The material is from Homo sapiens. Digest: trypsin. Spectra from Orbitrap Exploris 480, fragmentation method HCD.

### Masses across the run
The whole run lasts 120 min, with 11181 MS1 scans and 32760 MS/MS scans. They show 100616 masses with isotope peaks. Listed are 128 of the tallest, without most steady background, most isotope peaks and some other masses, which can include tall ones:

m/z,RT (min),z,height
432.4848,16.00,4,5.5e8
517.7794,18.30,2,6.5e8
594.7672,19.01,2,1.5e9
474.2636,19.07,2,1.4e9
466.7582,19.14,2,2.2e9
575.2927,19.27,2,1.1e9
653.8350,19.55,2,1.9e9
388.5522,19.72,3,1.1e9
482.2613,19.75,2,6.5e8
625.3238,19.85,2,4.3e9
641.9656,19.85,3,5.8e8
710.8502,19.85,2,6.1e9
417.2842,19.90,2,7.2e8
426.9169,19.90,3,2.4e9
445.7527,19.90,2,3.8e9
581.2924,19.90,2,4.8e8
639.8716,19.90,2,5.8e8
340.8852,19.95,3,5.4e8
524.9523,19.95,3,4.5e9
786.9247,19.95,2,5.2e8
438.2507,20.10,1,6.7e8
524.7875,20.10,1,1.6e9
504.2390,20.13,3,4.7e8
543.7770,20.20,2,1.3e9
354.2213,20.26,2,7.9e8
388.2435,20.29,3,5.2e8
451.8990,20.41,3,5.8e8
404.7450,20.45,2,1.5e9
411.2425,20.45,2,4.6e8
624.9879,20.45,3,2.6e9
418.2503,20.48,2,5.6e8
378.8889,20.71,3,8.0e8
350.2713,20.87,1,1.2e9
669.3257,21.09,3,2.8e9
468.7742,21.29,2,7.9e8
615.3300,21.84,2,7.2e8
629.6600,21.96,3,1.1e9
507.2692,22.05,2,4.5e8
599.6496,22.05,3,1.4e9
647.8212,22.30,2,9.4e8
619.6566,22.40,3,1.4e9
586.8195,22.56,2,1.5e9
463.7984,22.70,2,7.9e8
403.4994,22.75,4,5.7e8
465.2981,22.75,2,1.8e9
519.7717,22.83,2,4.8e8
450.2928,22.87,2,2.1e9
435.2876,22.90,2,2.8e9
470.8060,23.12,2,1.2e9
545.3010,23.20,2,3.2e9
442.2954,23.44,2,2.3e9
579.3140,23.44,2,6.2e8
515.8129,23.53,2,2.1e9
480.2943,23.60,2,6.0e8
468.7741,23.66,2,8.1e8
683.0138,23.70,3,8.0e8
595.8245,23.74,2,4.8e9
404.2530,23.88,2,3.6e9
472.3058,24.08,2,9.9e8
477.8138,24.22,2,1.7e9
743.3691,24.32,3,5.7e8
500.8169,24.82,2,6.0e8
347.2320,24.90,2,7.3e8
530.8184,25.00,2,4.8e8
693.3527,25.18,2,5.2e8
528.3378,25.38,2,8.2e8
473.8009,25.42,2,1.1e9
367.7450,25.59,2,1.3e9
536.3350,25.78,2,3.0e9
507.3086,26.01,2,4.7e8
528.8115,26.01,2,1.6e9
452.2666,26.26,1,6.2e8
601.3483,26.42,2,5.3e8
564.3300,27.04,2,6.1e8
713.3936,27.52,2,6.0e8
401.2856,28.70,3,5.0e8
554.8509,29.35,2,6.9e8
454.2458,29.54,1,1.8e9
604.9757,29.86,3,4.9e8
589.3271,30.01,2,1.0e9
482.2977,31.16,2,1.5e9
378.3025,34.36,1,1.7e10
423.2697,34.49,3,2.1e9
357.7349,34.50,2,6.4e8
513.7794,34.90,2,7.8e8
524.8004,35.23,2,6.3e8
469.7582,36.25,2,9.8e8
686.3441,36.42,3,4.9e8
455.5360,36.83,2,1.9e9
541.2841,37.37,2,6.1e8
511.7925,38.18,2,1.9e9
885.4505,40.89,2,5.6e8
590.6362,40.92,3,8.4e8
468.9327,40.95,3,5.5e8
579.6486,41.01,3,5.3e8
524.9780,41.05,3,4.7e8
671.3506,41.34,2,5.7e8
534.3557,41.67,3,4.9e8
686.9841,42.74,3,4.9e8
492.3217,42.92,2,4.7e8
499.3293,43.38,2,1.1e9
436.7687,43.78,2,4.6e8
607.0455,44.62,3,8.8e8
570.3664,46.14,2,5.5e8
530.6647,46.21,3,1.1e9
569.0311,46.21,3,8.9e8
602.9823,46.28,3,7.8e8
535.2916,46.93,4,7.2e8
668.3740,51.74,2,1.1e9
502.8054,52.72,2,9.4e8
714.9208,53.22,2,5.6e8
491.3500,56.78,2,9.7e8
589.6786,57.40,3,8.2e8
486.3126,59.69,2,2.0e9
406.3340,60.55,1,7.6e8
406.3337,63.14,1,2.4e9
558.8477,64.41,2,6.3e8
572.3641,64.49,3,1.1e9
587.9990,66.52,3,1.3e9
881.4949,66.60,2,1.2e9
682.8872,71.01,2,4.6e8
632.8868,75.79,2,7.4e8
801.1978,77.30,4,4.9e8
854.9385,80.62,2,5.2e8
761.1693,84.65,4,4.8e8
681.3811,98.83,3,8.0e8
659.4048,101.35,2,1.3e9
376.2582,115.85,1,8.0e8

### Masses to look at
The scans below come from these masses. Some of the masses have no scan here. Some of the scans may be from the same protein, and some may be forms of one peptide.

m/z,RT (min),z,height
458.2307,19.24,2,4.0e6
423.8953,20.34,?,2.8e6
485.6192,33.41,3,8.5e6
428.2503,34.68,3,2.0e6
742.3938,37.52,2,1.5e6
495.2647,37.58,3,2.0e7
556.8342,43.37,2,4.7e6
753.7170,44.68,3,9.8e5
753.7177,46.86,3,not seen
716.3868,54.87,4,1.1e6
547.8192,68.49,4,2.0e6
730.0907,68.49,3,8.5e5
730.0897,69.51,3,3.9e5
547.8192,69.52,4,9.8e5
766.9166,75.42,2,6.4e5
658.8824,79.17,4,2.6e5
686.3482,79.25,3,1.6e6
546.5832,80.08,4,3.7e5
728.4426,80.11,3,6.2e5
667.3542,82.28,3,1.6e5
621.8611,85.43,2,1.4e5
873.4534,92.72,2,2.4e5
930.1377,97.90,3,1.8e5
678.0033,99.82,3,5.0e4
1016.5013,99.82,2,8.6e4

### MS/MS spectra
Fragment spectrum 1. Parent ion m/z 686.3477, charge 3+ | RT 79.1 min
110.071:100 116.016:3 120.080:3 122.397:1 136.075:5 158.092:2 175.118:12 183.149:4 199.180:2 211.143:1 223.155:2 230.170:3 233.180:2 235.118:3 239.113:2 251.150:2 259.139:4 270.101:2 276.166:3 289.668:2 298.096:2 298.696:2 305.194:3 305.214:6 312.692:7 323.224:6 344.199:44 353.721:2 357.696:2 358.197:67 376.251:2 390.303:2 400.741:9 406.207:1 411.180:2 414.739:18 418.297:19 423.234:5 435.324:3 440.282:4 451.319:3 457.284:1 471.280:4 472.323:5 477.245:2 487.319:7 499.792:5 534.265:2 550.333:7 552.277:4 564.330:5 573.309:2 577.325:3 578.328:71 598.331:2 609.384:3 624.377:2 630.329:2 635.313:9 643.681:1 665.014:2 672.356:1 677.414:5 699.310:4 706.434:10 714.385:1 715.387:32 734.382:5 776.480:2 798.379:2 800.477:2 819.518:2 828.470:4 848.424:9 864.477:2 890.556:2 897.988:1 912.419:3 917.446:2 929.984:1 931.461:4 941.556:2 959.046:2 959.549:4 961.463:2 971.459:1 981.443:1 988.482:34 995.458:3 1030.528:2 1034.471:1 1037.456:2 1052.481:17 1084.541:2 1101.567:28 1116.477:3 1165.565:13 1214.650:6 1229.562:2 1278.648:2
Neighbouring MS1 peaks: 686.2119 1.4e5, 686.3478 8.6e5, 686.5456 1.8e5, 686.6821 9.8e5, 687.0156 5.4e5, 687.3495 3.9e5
Annotated peaks: 175.118 y1 | 276.166 y2 | 423.234 y3 | 552.277 y4 | 699.310 y5 | 798.379 y6 | 912.419 y7 | 1116.477 y9 | 1229.562 y10 | 418.297 b1 | 578.328 b2 | 715.387 b3 | 358.197 b3++ | 828.470 b4 | 414.739 b4++ | 941.556 b5 | 471.280 b5++ | 499.792 b6++ | 573.309 b7++ | 630.329 b8++ | 158.092 y1-NH3 | 259.139 y2-NH3 | 406.207 y3-NH3 | 534.265 y4-H2O | 635.313 y5-CH4SO | 734.382 y6-CH4SO | 848.424 y7-CH4SO | 995.458 y8-CH4SO | 1052.481 y9-CH4SO | 1165.565 y10-CH4SO | 1278.648 y11-CH4SO | 390.303 a1 | 550.333 a2 | 800.477 a4 | 665.014 prec-CH4SO+++ | 223.155 HL-CO internal | 251.150 HL internal | 270.101 C(+57.02)H-CO internal | 298.096 C(+57.02)H internal | 411.180 C(+57.02)HL internal | 110.071 imm(H) | 120.080 imm(F) | 305.214 intact tag
Top hit: (+304.21)-LC(+57.02)HLLGM(+15.99)NVM(+15.99)EFTR (high)
Source protein: Myosin-10 (MYH10, P35580)

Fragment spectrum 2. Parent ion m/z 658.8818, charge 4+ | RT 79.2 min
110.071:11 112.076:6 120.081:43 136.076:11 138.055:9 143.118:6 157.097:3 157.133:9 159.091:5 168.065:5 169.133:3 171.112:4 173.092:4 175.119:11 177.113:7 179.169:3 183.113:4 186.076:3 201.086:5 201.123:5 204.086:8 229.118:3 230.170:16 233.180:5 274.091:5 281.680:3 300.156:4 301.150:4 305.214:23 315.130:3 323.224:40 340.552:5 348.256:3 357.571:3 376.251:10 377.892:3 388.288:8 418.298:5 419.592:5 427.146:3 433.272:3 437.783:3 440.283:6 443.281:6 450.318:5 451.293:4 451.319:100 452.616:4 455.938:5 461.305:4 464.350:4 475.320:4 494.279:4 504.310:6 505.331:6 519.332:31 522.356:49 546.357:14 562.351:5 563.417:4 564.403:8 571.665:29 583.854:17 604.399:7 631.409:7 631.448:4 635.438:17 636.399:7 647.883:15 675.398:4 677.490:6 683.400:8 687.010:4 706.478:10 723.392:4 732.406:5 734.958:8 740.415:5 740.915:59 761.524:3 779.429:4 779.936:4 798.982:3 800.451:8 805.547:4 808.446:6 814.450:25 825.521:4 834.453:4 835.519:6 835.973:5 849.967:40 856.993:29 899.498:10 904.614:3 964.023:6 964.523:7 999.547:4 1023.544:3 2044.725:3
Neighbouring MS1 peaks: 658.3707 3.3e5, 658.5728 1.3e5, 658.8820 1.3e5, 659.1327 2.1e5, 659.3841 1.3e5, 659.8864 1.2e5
Annotated peaks: 451.319 y1 | 522.356 y2 | 635.438 y3 | 706.478 y4 | 835.519 y5 | 376.251 b1 | 504.310 b2 | 519.332 b4++ | 583.854 b5++ | 647.883 b6++ | 683.400 b7++ | 740.915 b8++ | 814.450 b9++ | 849.967 b10++ | 899.498 b11++ | 964.023 b12++ | 999.547 b13++ | 505.331 y2-NH3 | 732.406 b8-NH3++ | 348.256 a1 | 143.118 AV-CO internal | 171.112 AV internal | 173.092 EA-CO internal | 201.086 EA internal | 201.123 VE-CO internal | 229.118 VE internal | 300.156 AVE internal | 315.130 QAD internal | 562.351 K(+304.21)E internal | 120.081 imm(F) | 305.214 intact tag | 964.523 b12++ 13C
Top hit: (+304.21)-AQTK(+304.21)EQADFAVEALAK(+304.21) (high)
Source protein: Myosin-10 (MYH10, P35580) (or a close relative)

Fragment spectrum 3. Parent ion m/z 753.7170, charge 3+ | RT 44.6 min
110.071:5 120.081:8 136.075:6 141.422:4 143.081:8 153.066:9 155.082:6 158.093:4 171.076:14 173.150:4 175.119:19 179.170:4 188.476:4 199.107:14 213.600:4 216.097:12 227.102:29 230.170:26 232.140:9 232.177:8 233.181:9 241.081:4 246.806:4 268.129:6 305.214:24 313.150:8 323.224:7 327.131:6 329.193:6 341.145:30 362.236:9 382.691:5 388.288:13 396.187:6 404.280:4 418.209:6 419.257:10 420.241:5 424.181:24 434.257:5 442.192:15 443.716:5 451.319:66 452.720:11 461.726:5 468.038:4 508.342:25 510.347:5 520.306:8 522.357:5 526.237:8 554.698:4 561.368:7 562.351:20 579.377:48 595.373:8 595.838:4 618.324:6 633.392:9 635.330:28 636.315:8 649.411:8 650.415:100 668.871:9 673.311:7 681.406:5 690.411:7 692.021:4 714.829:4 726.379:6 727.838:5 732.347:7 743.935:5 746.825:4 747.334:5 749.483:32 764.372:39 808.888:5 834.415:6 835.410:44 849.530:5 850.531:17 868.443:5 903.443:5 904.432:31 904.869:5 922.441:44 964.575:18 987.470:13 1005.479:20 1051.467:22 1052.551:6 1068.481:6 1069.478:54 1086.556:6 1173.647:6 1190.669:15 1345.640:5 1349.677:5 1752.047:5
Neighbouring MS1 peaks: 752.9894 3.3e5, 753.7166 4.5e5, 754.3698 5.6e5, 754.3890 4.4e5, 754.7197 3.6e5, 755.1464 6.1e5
Annotated peaks: 451.319 y1 | 579.377 y2 | 650.415 y3 | 749.483 y4 | 850.531 y5 | 964.575 y6 | 1190.669 y8 | 595.838 y8++ | 419.257 b1 | 520.306 b2 | 635.330 b3 | 764.372 b4 | 835.410 b5 | 922.441 b6 | 1069.478 b7 | 561.368 y2-H2O | 562.351 y2-NH3 | 633.392 y3-NH3 | 1173.647 y8-NH3 | 904.432 b6-H2O | 1005.479 b7-CH4SO | 1051.467 b7-H2O | 199.107 PE-CO internal | 216.097 NT internal | 227.102 PE internal | 341.145 PEN internal | 442.192 PENT internal | 305.214 intact tag
Top hit: (+304.21)-NTDQ(+0.98)ASM(+15.99)PENTVAQK(+304.21) (fairly high)
Source protein: Myosin-10 (MYH10, P35580)

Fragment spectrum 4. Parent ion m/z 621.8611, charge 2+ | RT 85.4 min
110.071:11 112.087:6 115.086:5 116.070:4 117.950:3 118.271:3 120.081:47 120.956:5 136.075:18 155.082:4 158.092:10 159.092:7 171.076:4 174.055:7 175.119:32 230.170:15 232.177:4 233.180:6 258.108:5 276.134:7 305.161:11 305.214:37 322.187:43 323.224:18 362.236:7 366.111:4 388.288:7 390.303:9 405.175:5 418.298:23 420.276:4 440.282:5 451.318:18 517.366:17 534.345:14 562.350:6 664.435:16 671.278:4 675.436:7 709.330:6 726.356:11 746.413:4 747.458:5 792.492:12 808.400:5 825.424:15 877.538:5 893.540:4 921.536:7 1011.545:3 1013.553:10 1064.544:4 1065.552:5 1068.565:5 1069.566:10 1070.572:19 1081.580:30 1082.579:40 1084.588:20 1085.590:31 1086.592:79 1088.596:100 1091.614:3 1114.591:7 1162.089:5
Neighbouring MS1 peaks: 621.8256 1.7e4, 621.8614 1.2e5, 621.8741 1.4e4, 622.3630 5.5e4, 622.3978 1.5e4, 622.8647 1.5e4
Annotated peaks: 175.119 y1 | 322.187 y2 | 726.356 y5 | 825.424 y6 | 418.298 b1 | 517.366 b2 | 664.435 b3 | 792.492 b4 | 921.536 b5 | 158.092 y1-NH3 | 305.161 y2-NH3 | 709.330 y5-NH3 | 808.400 y6-NH3 | 390.303 a1 | 893.540 a5 | 405.175 FQE internal | 112.087 imm(R-NH3) | 120.081 imm(F) | 305.214 intact tag
Top hit: (+304.21)-IVFQEFR (high)
Source protein: Myosin-10 (MYH10, P35580) (or a close relative)

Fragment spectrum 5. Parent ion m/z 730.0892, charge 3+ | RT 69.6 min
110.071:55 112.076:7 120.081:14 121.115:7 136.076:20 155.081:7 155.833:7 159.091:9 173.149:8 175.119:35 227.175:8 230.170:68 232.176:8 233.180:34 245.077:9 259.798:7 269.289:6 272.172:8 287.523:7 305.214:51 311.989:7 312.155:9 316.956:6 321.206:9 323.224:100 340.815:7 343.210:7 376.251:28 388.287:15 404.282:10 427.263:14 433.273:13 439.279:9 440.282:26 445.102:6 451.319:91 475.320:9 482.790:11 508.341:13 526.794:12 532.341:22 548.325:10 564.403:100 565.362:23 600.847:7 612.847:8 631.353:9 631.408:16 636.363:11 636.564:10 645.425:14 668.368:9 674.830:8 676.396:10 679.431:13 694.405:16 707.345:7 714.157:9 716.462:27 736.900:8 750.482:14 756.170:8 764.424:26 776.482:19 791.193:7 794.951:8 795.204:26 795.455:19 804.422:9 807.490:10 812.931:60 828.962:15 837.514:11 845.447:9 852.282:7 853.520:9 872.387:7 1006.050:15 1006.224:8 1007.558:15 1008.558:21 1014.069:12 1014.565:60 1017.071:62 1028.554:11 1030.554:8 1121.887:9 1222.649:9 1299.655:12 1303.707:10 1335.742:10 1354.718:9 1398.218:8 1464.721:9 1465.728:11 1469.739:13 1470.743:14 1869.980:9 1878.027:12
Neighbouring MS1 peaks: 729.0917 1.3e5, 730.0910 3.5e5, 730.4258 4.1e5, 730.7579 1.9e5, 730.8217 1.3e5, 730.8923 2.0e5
Annotated peaks: 451.319 y1 | 564.403 y2 | 679.431 y3 | 482.790 y5++ | 1222.649 y7 | 1335.742 y8 | 668.368 y8++ | 736.900 y9++ | 828.962 y11++ | 376.251 b1 | 433.273 b2 | 532.341 b3 | 645.425 b4 | 716.462 b5 | 853.520 b6 | 427.263 b6++ | 548.325 b8++ | 612.847 b9++ | 812.931 b12++ | 804.422 b12-NH3++ | 110.071 imm(H) | 305.214 intact tag
Top hit: (+304.21)-AGVLAHLEEERDLK(+304.21) (high)
Source protein: Myosin-10 (MYH10, P35580) (or a close relative)

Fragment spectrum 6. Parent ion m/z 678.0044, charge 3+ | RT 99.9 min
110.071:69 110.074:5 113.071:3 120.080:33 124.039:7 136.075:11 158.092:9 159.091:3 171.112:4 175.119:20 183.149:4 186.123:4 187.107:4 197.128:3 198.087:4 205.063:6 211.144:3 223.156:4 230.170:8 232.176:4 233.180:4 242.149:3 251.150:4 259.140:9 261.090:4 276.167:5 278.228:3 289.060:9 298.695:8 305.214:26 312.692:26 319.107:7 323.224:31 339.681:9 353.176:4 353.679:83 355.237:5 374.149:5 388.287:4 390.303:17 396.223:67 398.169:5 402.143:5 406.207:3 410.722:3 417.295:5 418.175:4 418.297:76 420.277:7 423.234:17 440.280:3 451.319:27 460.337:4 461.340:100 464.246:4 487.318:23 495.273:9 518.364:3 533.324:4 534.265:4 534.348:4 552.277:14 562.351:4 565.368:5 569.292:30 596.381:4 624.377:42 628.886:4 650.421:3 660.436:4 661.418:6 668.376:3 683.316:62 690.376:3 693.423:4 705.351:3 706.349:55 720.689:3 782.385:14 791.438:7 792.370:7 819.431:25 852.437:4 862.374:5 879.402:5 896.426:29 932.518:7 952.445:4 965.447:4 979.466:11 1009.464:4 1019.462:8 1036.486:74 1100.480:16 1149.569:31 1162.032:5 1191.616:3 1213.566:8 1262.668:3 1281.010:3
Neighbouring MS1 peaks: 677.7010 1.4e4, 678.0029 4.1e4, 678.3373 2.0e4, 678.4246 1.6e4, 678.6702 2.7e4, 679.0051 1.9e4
Against scan 1, the neutral mass is about 25.03 Da lighter. Recurring here: scan 1's b1, y1, y2, y3 and y4.
Annotated peaks: 175.119 y1 | 276.167 y2 | 423.234 y3 | 552.277 y4 | 683.316 y5 | 782.385 y6 | 896.426 y7 | 1100.480 y9 | 1213.566 y10 | 418.297 b1 | 569.292 b2 | 706.349 b3 | 353.679 b3++ | 819.431 b4 | 932.518 b5 | 495.273 b6++ | 158.092 y1-NH3 | 259.140 y2-NH3 | 406.207 y3-NH3 | 534.265 y4-H2O | 879.402 y7-NH3 | 979.466 y8-CH4SO | 1036.486 y9-CH4SO | 1149.569 y10-CH4SO | 390.303 a1 | 791.438 a4 | 171.112 LG internal | 205.063 GM(+15.99) internal | 223.156 HL-CO internal | 251.150 HL internal | 261.090 ME internal | 289.060 C(+47.98)H internal | 319.107 GM(+15.99)N internal | 402.143 C(+47.98)HL internal | 418.175 GM(+15.99)NV internal | 110.071 imm(H) | 120.080 imm(F) | 305.214 intact tag
Top hit: (+304.21)-LC(+47.98)HLLGM(+15.99)NVMEFTR (fairly high)
Source protein: Myosin-10 (MYH10, P35580)

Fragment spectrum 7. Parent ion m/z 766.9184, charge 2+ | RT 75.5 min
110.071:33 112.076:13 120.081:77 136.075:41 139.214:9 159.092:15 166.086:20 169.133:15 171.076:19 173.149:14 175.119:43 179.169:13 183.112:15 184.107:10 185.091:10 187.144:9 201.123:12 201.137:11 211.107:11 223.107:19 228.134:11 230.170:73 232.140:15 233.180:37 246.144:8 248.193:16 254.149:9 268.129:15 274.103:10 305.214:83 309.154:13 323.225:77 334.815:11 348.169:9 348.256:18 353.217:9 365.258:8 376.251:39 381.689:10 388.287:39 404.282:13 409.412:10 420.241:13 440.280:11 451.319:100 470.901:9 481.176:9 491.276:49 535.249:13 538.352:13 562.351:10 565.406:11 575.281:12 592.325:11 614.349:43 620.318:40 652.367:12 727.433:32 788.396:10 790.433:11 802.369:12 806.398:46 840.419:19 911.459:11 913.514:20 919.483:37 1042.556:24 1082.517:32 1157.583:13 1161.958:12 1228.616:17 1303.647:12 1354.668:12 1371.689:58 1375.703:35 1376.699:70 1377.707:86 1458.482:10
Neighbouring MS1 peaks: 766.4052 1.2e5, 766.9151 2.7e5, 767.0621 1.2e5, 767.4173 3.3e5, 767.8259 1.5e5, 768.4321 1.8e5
Annotated peaks: 451.319 y1 | 614.349 y2 | 727.433 y3 | 913.514 y4 | 1042.556 y5 | 1157.583 y6 | 376.251 b1 | 491.276 b2 | 620.318 b3 | 806.398 b4 | 919.483 b5 | 1082.517 b6 | 788.396 b4-H2O | 348.256 a1 | 592.325 a3 | 159.092 imm(W) | 305.214 intact tag
Top hit: (+304.21)-ADEWLM(+31.99)K(+304.21) (fairly high)
Source protein: Myosin-10 (MYH10, P35580) (or a close relative)

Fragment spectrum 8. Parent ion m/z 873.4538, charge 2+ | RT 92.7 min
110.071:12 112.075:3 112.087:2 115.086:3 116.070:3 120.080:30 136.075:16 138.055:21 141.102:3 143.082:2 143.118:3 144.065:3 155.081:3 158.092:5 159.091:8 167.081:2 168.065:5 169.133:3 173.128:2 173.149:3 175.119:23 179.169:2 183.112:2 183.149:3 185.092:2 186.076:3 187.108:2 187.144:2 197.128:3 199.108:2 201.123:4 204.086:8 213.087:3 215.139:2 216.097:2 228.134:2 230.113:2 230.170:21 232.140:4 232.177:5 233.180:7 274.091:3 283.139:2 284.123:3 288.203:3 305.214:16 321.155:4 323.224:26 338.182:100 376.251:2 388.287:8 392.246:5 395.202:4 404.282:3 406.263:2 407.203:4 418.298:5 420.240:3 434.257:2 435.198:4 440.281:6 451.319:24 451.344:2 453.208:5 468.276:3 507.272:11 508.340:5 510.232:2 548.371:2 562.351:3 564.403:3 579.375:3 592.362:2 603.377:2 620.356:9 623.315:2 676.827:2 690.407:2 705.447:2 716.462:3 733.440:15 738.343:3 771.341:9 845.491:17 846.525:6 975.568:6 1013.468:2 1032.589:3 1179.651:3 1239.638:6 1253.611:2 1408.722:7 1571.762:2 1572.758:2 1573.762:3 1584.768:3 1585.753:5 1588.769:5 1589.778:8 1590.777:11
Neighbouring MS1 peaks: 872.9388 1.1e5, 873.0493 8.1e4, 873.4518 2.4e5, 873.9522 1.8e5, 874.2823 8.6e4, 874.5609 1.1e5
Annotated peaks: 175.119 y1 | 338.182 y2 | 453.208 y3 | 771.341 y6 | 1013.468 y8 | 1239.638 y10 | 392.246 b1 | 507.272 b2 | 620.356 b3 | 733.440 b4 | 846.525 b5 | 975.568 b6 | 1032.589 b7 | 1179.651 b8 | 1408.722 b10 | 158.092 y1-NH3 | 321.155 y2-NH3 | 435.198 y3-H2O | 592.362 a3 | 705.447 a4 | 112.087 imm(R-NH3) | 120.080 imm(F) | 136.075 imm(Y) | 305.214 intact tag
Top hit: (+304.21)-SDLLLEGFNN(+0.98)YR (high)
Source protein: Myosin-10 (MYH10, P35580)

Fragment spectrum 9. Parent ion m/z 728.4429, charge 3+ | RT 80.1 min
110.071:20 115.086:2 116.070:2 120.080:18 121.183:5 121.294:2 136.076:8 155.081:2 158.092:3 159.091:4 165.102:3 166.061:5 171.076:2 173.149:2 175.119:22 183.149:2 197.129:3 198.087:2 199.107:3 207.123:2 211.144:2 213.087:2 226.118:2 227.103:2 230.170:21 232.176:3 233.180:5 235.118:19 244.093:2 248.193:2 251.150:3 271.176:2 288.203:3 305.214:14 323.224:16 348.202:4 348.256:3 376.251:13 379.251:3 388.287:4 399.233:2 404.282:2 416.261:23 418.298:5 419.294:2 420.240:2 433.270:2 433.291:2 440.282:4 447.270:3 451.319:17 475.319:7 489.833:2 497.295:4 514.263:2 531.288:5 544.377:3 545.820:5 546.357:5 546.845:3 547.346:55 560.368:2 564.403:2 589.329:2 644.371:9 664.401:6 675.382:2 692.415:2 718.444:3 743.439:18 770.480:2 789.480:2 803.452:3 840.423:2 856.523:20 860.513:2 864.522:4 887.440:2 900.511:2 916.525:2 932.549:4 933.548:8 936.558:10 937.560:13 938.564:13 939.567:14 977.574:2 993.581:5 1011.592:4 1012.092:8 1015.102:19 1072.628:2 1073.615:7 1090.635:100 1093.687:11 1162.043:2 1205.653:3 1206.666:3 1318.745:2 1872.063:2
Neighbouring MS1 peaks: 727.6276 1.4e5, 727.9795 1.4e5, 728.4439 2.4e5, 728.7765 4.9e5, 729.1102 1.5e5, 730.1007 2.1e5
Annotated peaks: 175.119 y1 | 288.203 y2 | 416.261 y3 | 531.288 y4 | 644.371 y5 | 743.439 y6 | 856.523 y7 | 993.581 y8 | 497.295 y8++ | 1090.635 y9 | 545.820 y9++ | 1205.653 y10 | 1318.745 y11 | 376.251 b1 | 433.270 b2 | 433.291 b3++ | 489.833 b4++ | 1093.687 b5 | 547.346 b5++ | 664.401 b7++ | 770.480 b9++ | 158.092 y1-NH3 | 271.176 y2-NH3 | 399.233 y3-NH3 | 514.263 y4-NH3 | 1072.628 y9-H2O | 1073.615 y9-NH3 | 348.256 a1 | 207.123 PH-CO internal | 213.087 DP internal | 235.118 PH internal | 244.093 DQ internal | 251.150 HL internal | 348.202 PHL internal | 447.270 PHLV internal | 675.382 PHLVLD internal | 718.444 GK(+304.21)LD internal | 110.071 imm(H) | 305.214 intact tag | 1206.666 y10 13C
Top hit: (+304.21)-AGK(+304.21)LDPHLVLDQLR (high)
Source protein: Myosin-10 (MYH10, P35580) (or a close relative)

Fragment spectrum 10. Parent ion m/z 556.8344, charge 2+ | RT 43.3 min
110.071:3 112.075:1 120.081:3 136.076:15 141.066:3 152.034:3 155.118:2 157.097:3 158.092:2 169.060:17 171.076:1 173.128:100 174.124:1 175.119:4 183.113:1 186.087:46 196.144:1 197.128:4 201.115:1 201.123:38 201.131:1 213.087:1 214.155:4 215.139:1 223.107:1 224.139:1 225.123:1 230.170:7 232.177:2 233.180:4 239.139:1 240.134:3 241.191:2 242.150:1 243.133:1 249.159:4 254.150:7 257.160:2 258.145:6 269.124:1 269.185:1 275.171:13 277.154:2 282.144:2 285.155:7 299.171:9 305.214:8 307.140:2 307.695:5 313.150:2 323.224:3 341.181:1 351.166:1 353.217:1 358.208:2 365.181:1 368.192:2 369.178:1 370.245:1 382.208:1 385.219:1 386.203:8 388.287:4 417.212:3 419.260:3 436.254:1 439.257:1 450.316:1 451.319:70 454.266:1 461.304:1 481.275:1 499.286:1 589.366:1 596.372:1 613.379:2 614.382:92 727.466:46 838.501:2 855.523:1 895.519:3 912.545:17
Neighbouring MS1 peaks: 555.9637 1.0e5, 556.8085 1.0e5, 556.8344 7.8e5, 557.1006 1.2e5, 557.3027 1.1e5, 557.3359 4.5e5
Annotated peaks: 451.319 y1 | 614.382 y2 | 727.466 y3 | 855.523 y4 | 912.545 y5 | 201.123 b2 | 258.145 b3 | 386.203 b4 | 499.286 b5 | 596.372 y2-H2O | 838.501 y4-NH3 | 895.519 y5-NH3 | 183.113 b2-H2O | 240.134 b3-H2O | 368.192 b4-H2O | 369.178 b4-NH3 | 481.275 b5-H2O | 173.128 a2 | 358.208 a4 | 157.097 VG internal | 158.092 GQ-CO internal | 186.087 GQ internal | 214.155 QL-CO internal | 242.150 QL internal | 249.159 LY-CO internal | 277.154 LY internal | 285.155 VGQ internal | 299.171 GQL internal | 136.076 imm(Y) | 305.214 intact tag
Top hit: TVGQLYK(+304.21) (high)
Source protein: Myosin-10 (MYH10, P35580) (or a close relative)

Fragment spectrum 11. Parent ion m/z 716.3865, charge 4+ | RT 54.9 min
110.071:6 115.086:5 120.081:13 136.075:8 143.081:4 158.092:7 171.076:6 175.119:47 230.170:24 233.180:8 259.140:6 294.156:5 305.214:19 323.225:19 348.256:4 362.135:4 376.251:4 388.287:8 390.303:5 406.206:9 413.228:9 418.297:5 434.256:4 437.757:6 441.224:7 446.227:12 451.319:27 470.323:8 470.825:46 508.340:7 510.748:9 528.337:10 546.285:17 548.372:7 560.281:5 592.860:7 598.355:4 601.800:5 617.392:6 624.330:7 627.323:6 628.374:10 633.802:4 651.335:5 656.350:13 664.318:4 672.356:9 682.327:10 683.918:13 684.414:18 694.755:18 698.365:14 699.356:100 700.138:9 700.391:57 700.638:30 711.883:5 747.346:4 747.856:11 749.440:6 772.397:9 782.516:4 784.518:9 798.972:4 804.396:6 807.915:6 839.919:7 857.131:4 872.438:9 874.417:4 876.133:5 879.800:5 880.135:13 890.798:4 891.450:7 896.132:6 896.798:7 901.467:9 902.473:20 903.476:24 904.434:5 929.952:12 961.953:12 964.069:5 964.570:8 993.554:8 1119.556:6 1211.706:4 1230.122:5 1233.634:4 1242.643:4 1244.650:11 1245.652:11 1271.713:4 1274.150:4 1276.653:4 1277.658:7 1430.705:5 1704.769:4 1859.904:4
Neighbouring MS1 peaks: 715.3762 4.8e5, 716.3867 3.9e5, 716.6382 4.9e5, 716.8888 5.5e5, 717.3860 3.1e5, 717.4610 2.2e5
Annotated peaks: 451.319 y1 | 470.825 y3++ | 528.337 y4++ | 592.860 y5++ | 628.374 y6++ | 749.440 y8++ | 798.972 y9++ | 434.256 b1 | 891.450 b5 | 446.227 b5++ | 510.748 b6++ | 1119.556 b7 | 560.281 b7++ | 633.802 b8++ | 747.856 b10++ | 804.396 b11++ | 839.919 b12++ | 904.434 b13++ | 961.953 b14++ | 874.417 b5-NH3 | 1430.705 b10-CH4SO | 700.391 prec-CH4SO++++ | 711.883 prec-H2O++++ | 305.214 intact tag | 700.638 prec-CH4SO++++ 13C
Top hit: (+304.21)-EERGDEVM(+15.99)VELAEN(+0.98)GK(+304.21)K(+304.21) (high)
Source protein: Myosin-10 (MYH10, P35580)

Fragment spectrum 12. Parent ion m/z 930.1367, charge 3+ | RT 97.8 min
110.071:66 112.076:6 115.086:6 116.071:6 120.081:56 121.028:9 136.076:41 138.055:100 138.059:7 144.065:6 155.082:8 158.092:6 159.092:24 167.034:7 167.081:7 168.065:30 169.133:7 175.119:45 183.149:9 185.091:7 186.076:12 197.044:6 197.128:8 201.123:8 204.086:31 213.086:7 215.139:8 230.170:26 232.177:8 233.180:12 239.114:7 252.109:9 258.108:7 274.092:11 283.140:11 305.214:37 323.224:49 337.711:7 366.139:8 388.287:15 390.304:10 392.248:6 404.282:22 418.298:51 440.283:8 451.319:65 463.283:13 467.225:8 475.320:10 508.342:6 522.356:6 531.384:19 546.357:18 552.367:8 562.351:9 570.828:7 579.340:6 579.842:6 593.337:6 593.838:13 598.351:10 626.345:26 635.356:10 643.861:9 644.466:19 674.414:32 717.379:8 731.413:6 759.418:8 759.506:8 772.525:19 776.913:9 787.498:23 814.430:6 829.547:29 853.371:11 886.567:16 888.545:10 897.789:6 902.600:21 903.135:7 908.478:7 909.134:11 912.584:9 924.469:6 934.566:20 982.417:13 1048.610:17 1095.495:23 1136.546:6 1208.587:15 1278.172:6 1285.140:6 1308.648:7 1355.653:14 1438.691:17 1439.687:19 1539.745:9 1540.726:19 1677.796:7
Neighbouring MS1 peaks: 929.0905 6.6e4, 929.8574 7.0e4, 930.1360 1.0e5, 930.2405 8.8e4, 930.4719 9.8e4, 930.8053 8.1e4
Annotated peaks: 175.119 y1 | 467.225 y3 | 853.371 y6 | 982.417 y7 | 1095.495 y8 | 1208.587 y9 | 1355.653 y10 | 418.298 b1 | 546.357 b2 | 674.414 b3 | 787.498 b4 | 934.566 b5 | 1048.610 b6 | 593.337 b7++ | 643.861 b8++ | 717.379 b9++ | 158.092 y1-NH3 | 1438.691 y11-CH4SO | 390.304 a1 | 759.506 a4 | 110.071 imm(H) | 120.081 imm(F) | 136.076 imm(Y) | 305.214 intact tag | 1439.687 y11-CH4SO 13C
Top hit: (+304.21)-LQQLFNHTM(+15.99)FILEQEEYQ(+0.98)R (fairly high)
Source protein: Myosin-10 (MYH10, P35580) (or a close relative)

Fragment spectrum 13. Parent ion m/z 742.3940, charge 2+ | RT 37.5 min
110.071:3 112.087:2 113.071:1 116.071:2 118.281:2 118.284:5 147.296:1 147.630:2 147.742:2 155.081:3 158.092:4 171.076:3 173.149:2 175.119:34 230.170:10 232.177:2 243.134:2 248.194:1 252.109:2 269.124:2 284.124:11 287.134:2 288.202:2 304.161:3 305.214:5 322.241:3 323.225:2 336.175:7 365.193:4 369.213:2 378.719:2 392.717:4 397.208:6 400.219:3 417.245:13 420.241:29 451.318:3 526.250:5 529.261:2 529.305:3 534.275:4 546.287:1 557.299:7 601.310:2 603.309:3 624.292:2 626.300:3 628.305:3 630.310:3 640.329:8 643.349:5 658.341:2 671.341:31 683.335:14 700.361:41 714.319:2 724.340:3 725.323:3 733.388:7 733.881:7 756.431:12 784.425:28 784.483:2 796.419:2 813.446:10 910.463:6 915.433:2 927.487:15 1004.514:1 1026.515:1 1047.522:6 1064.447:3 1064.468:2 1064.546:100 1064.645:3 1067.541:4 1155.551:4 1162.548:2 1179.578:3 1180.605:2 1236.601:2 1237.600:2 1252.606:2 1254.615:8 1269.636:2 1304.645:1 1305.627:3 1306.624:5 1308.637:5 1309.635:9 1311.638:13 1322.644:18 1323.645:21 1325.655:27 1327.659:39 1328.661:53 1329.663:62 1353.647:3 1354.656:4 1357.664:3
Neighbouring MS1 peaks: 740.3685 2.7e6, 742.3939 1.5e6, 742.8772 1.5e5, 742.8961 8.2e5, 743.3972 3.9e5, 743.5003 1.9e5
Annotated peaks: 175.119 y1 | 304.161 y2 | 417.245 y3 | 546.287 y4 | 603.309 y5 | 700.361 y6 | 813.446 y7 | 927.487 y8 | 1064.546 y9 | 420.241 b1 | 557.299 b2 | 671.341 b3 | 784.425 b4 | 1067.541 b7 | 534.275 b7++ | 158.092 y1-NH3 | 287.134 y2-NH3 | 400.219 y3-NH3 | 529.261 y4-NH3 | 683.335 y6-NH3 | 796.419 y7-NH3 | 910.463 y8-NH3 | 1047.522 y9-NH3 | 529.305 a2 | 643.349 a3 | 756.431 a4 | 733.388 prec-H2O++ | 733.881 prec-NH3++ | 155.081 PG internal | 243.134 EL internal | 252.109 HN internal | 284.124 PGE internal | 365.193 HNI internal | 397.208 IPGE internal | 526.250 PGELE internal | 110.071 imm(H) | 112.087 imm(R-NH3) | 305.214 intact tag
Top hit: (+304.21)-DHNIPGELER (high)
Source protein: Myosin-10 (MYH10, P35580)

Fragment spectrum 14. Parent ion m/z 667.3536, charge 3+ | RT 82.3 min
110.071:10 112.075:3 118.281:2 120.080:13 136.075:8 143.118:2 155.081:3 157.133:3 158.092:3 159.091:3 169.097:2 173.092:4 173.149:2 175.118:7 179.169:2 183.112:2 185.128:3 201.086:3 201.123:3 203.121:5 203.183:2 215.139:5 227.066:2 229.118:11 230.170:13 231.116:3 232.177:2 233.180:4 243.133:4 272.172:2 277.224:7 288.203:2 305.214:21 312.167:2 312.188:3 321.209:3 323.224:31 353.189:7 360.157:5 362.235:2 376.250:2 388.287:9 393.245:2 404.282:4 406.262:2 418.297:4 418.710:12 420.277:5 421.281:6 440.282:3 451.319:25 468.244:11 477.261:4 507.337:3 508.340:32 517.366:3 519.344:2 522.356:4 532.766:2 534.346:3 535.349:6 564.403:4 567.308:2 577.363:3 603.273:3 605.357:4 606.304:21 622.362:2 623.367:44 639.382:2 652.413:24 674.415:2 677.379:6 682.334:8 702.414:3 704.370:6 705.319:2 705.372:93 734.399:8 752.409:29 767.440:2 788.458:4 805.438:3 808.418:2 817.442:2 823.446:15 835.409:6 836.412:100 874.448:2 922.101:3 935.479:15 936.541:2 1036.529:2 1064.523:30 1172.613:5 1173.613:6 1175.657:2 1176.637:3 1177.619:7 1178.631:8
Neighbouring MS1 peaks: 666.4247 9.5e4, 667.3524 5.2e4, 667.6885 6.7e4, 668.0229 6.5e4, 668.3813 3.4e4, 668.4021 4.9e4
Annotated peaks: 451.319 y1 | 508.340 y2 | 623.367 y3 | 312.188 y3++ | 752.409 y4 | 823.446 y5 | 362.235 b1 | 477.261 b2 | 606.304 b3 | 705.372 b4 | 836.412 b5 | 935.479 b6 | 1064.523 b7 | 605.357 y3-H2O | 734.399 y4-H2O | 805.438 y5-H2O | 677.379 a4 | 808.418 a5 | 1036.529 a7 | 157.133 LA-CO internal | 173.092 AE-CO internal | 185.128 LA internal | 201.086 AE internal | 201.123 EV-CO internal | 203.121 VM-CO internal | 215.139 EL-CO internal | 229.118 EV internal | 231.116 VM internal | 243.133 EL internal | 360.157 EVM internal | 305.214 intact tag
Top hit: (+304.21)-GDEVMVELAEN(+0.98)GK(+304.21) (high)
Source protein: Myosin-10 (MYH10, P35580)

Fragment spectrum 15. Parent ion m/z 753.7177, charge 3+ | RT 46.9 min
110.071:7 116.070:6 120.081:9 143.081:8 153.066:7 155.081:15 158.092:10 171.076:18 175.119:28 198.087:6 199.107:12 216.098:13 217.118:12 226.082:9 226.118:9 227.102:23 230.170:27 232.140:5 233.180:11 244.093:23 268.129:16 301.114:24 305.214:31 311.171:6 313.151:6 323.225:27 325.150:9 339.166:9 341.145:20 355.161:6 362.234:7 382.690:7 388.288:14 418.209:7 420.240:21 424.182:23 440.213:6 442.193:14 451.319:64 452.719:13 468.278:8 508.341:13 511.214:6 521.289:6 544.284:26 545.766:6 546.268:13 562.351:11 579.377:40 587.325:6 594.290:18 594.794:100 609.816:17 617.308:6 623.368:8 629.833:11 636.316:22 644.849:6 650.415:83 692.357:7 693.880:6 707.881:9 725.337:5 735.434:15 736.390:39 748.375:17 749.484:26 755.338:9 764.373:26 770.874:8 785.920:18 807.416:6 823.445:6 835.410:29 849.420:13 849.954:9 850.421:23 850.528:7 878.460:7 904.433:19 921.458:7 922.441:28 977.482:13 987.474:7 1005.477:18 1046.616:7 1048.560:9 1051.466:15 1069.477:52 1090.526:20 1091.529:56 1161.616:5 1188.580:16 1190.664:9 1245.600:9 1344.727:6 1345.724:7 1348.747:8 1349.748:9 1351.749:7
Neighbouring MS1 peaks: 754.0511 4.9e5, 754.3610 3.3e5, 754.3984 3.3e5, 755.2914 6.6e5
Same precursor as scan 3, but 2 min later. A modification may sit on another residue here, which would move the fragments between the two sites. Recurring here: that scan's b6, b7, y1, y2, y3, y4, y5 and y8.
Annotated peaks: 451.319 y1 | 579.377 y2 | 650.415 y3 | 749.484 y4 | 850.528 y5 | 1190.664 y8 | 420.240 b1 | 521.289 b2 | 636.316 b3 | 764.373 b4 | 835.410 b5 | 922.441 b6 | 1069.477 b7 | 562.351 y2-NH3 | 587.325 y8-NH3++ | 904.433 b6-H2O | 1005.477 b7-CH4SO | 1051.466 b7-H2O | 807.416 a5 | 341.145 PEN internal | 442.193 PENT internal | 305.214 intact tag
Top hit: (+304.21)-N(+0.98)TDQASM(+15.99)PENTVAQK(+304.21) (high)
Source protein: Myosin-10 (MYH10, P35580)

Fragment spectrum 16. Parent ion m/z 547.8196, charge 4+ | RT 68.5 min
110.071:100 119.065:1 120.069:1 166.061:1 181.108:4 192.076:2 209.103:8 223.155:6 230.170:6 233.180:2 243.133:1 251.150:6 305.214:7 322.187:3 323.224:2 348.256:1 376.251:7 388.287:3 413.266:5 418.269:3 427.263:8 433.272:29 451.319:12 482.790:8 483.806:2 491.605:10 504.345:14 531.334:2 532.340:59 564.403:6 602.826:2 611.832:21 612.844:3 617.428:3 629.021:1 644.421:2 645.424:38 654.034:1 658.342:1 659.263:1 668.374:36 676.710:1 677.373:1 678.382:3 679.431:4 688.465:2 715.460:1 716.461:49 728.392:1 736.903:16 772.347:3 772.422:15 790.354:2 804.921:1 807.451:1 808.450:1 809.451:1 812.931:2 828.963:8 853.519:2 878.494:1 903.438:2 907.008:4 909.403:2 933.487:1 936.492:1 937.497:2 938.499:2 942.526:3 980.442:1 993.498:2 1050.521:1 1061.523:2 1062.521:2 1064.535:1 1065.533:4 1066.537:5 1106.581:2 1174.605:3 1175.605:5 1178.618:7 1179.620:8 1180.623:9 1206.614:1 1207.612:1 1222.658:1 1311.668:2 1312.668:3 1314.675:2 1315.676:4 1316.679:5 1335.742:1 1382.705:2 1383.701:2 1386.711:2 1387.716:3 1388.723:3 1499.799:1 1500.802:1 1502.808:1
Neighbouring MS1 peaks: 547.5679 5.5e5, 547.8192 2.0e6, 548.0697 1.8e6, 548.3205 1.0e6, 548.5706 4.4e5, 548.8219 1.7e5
The same neutral mass as scan 5, in a different charge state. Shared peaks include scan 5's y2, y3, y5++, y7, y8, y8++, y9++ and y11++.
Annotated peaks: 451.319 y1 | 564.403 y2 | 679.431 y3 | 418.269 y4++ | 482.790 y5++ | 1222.658 y7 | 611.832 y7++ | 1335.742 y8 | 668.374 y8++ | 736.903 y9++ | 491.605 y9+++ | 772.422 y10++ | 828.963 y11++ | 878.494 y12++ | 907.008 y13++ | 376.251 b1 | 433.272 b2 | 532.340 b3 | 645.424 b4 | 716.461 b5 | 853.519 b6 | 427.263 b6++ | 483.806 b7++ | 612.844 b9++ | 677.373 b10++ | 812.931 b12++ | 602.826 y7-H2O++ | 728.392 y9-NH3++ | 348.256 a1 | 504.345 a3 | 617.428 a4 | 688.465 a5 | 181.108 AH-CO internal | 209.103 AH internal | 223.155 HL-CO internal | 243.133 LE internal | 251.150 HL internal | 322.187 LAH internal | 110.071 imm(H) | 305.214 intact tag
Top hit: (+304.21)-AGVLAHLEEERDLK(+304.21) (high)
Source protein: Myosin-10 (MYH10, P35580) (or a close relative)

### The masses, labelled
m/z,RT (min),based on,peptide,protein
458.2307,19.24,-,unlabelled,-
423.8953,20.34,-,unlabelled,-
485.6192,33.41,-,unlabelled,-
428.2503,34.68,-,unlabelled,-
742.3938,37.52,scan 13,(+304.21)-DHNIPGELER,MYH10
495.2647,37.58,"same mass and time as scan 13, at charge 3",(+304.21)-DHNIPGELER,MYH10
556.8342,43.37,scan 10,TVGQLYK(+304.21),MYH10 (or a close relative)
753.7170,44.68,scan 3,(+304.21)-NTDQ(+0.98)ASM(+15.99)PENTVAQK(+304.21),MYH10
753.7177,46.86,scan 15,(+304.21)-N(+0.98)TDQASM(+15.99)PENTVAQK(+304.21),MYH10
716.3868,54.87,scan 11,(+304.21)-EERGDEVM(+15.99)VELAEN(+0.98)GK(+304.21)K(+304.21),MYH10
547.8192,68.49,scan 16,(+304.21)-AGVLAHLEEERDLK(+304.21),MYH10 (or a close relative)
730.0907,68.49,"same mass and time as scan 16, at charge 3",(+304.21)-AGVLAHLEEERDLK(+304.21),MYH10 (or a close relative)
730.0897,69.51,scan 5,(+304.21)-AGVLAHLEEERDLK(+304.21),MYH10 (or a close relative)
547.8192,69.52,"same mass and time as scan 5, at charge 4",(+304.21)-AGVLAHLEEERDLK(+304.21),MYH10 (or a close relative)
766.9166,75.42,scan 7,(+304.21)-ADEWLM(+31.99)K(+304.21),MYH10 (or a close relative)
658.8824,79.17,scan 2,(+304.21)-AQTK(+304.21)EQADFAVEALAK(+304.21),MYH10 (or a close relative)
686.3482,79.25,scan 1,(+304.21)-LC(+57.02)HLLGM(+15.99)NVM(+15.99)EFTR,MYH10
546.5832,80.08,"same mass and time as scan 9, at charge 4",(+304.21)-AGK(+304.21)LDPHLVLDQLR,MYH10 (or a close relative)
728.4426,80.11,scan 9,(+304.21)-AGK(+304.21)LDPHLVLDQLR,MYH10 (or a close relative)
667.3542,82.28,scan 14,(+304.21)-GDEVMVELAEN(+0.98)GK(+304.21),MYH10
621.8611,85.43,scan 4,(+304.21)-IVFQEFR,MYH10 (or a close relative)
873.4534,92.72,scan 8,(+304.21)-SDLLLEGFNN(+0.98)YR,MYH10
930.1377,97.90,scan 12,(+304.21)-LQQLFNHTM(+15.99)FILEQEEYQ(+0.98)R,MYH10 (or a close relative)
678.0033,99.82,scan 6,(+304.21)-LC(+47.98)HLLGM(+15.99)NVMEFTR,MYH10
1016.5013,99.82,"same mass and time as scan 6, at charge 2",(+304.21)-LC(+47.98)HLLGM(+15.99)NVMEFTR,MYH10

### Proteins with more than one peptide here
- Scans 1, 2, 3, 4, 5, 6, 7, 8, 9, 10, 11, 12, 13, 14, 15 and 16: 13 peptides of Myosin-10 (MYH10, P35580). These scans cover residues 52-68, 207-216, 297-308, 366-394, 411-426, 483-501, 588-594, 652-658, 687-700, 719-725 and 772-785 of its 1976 residues. 7 of the peptides could also come from a close relative.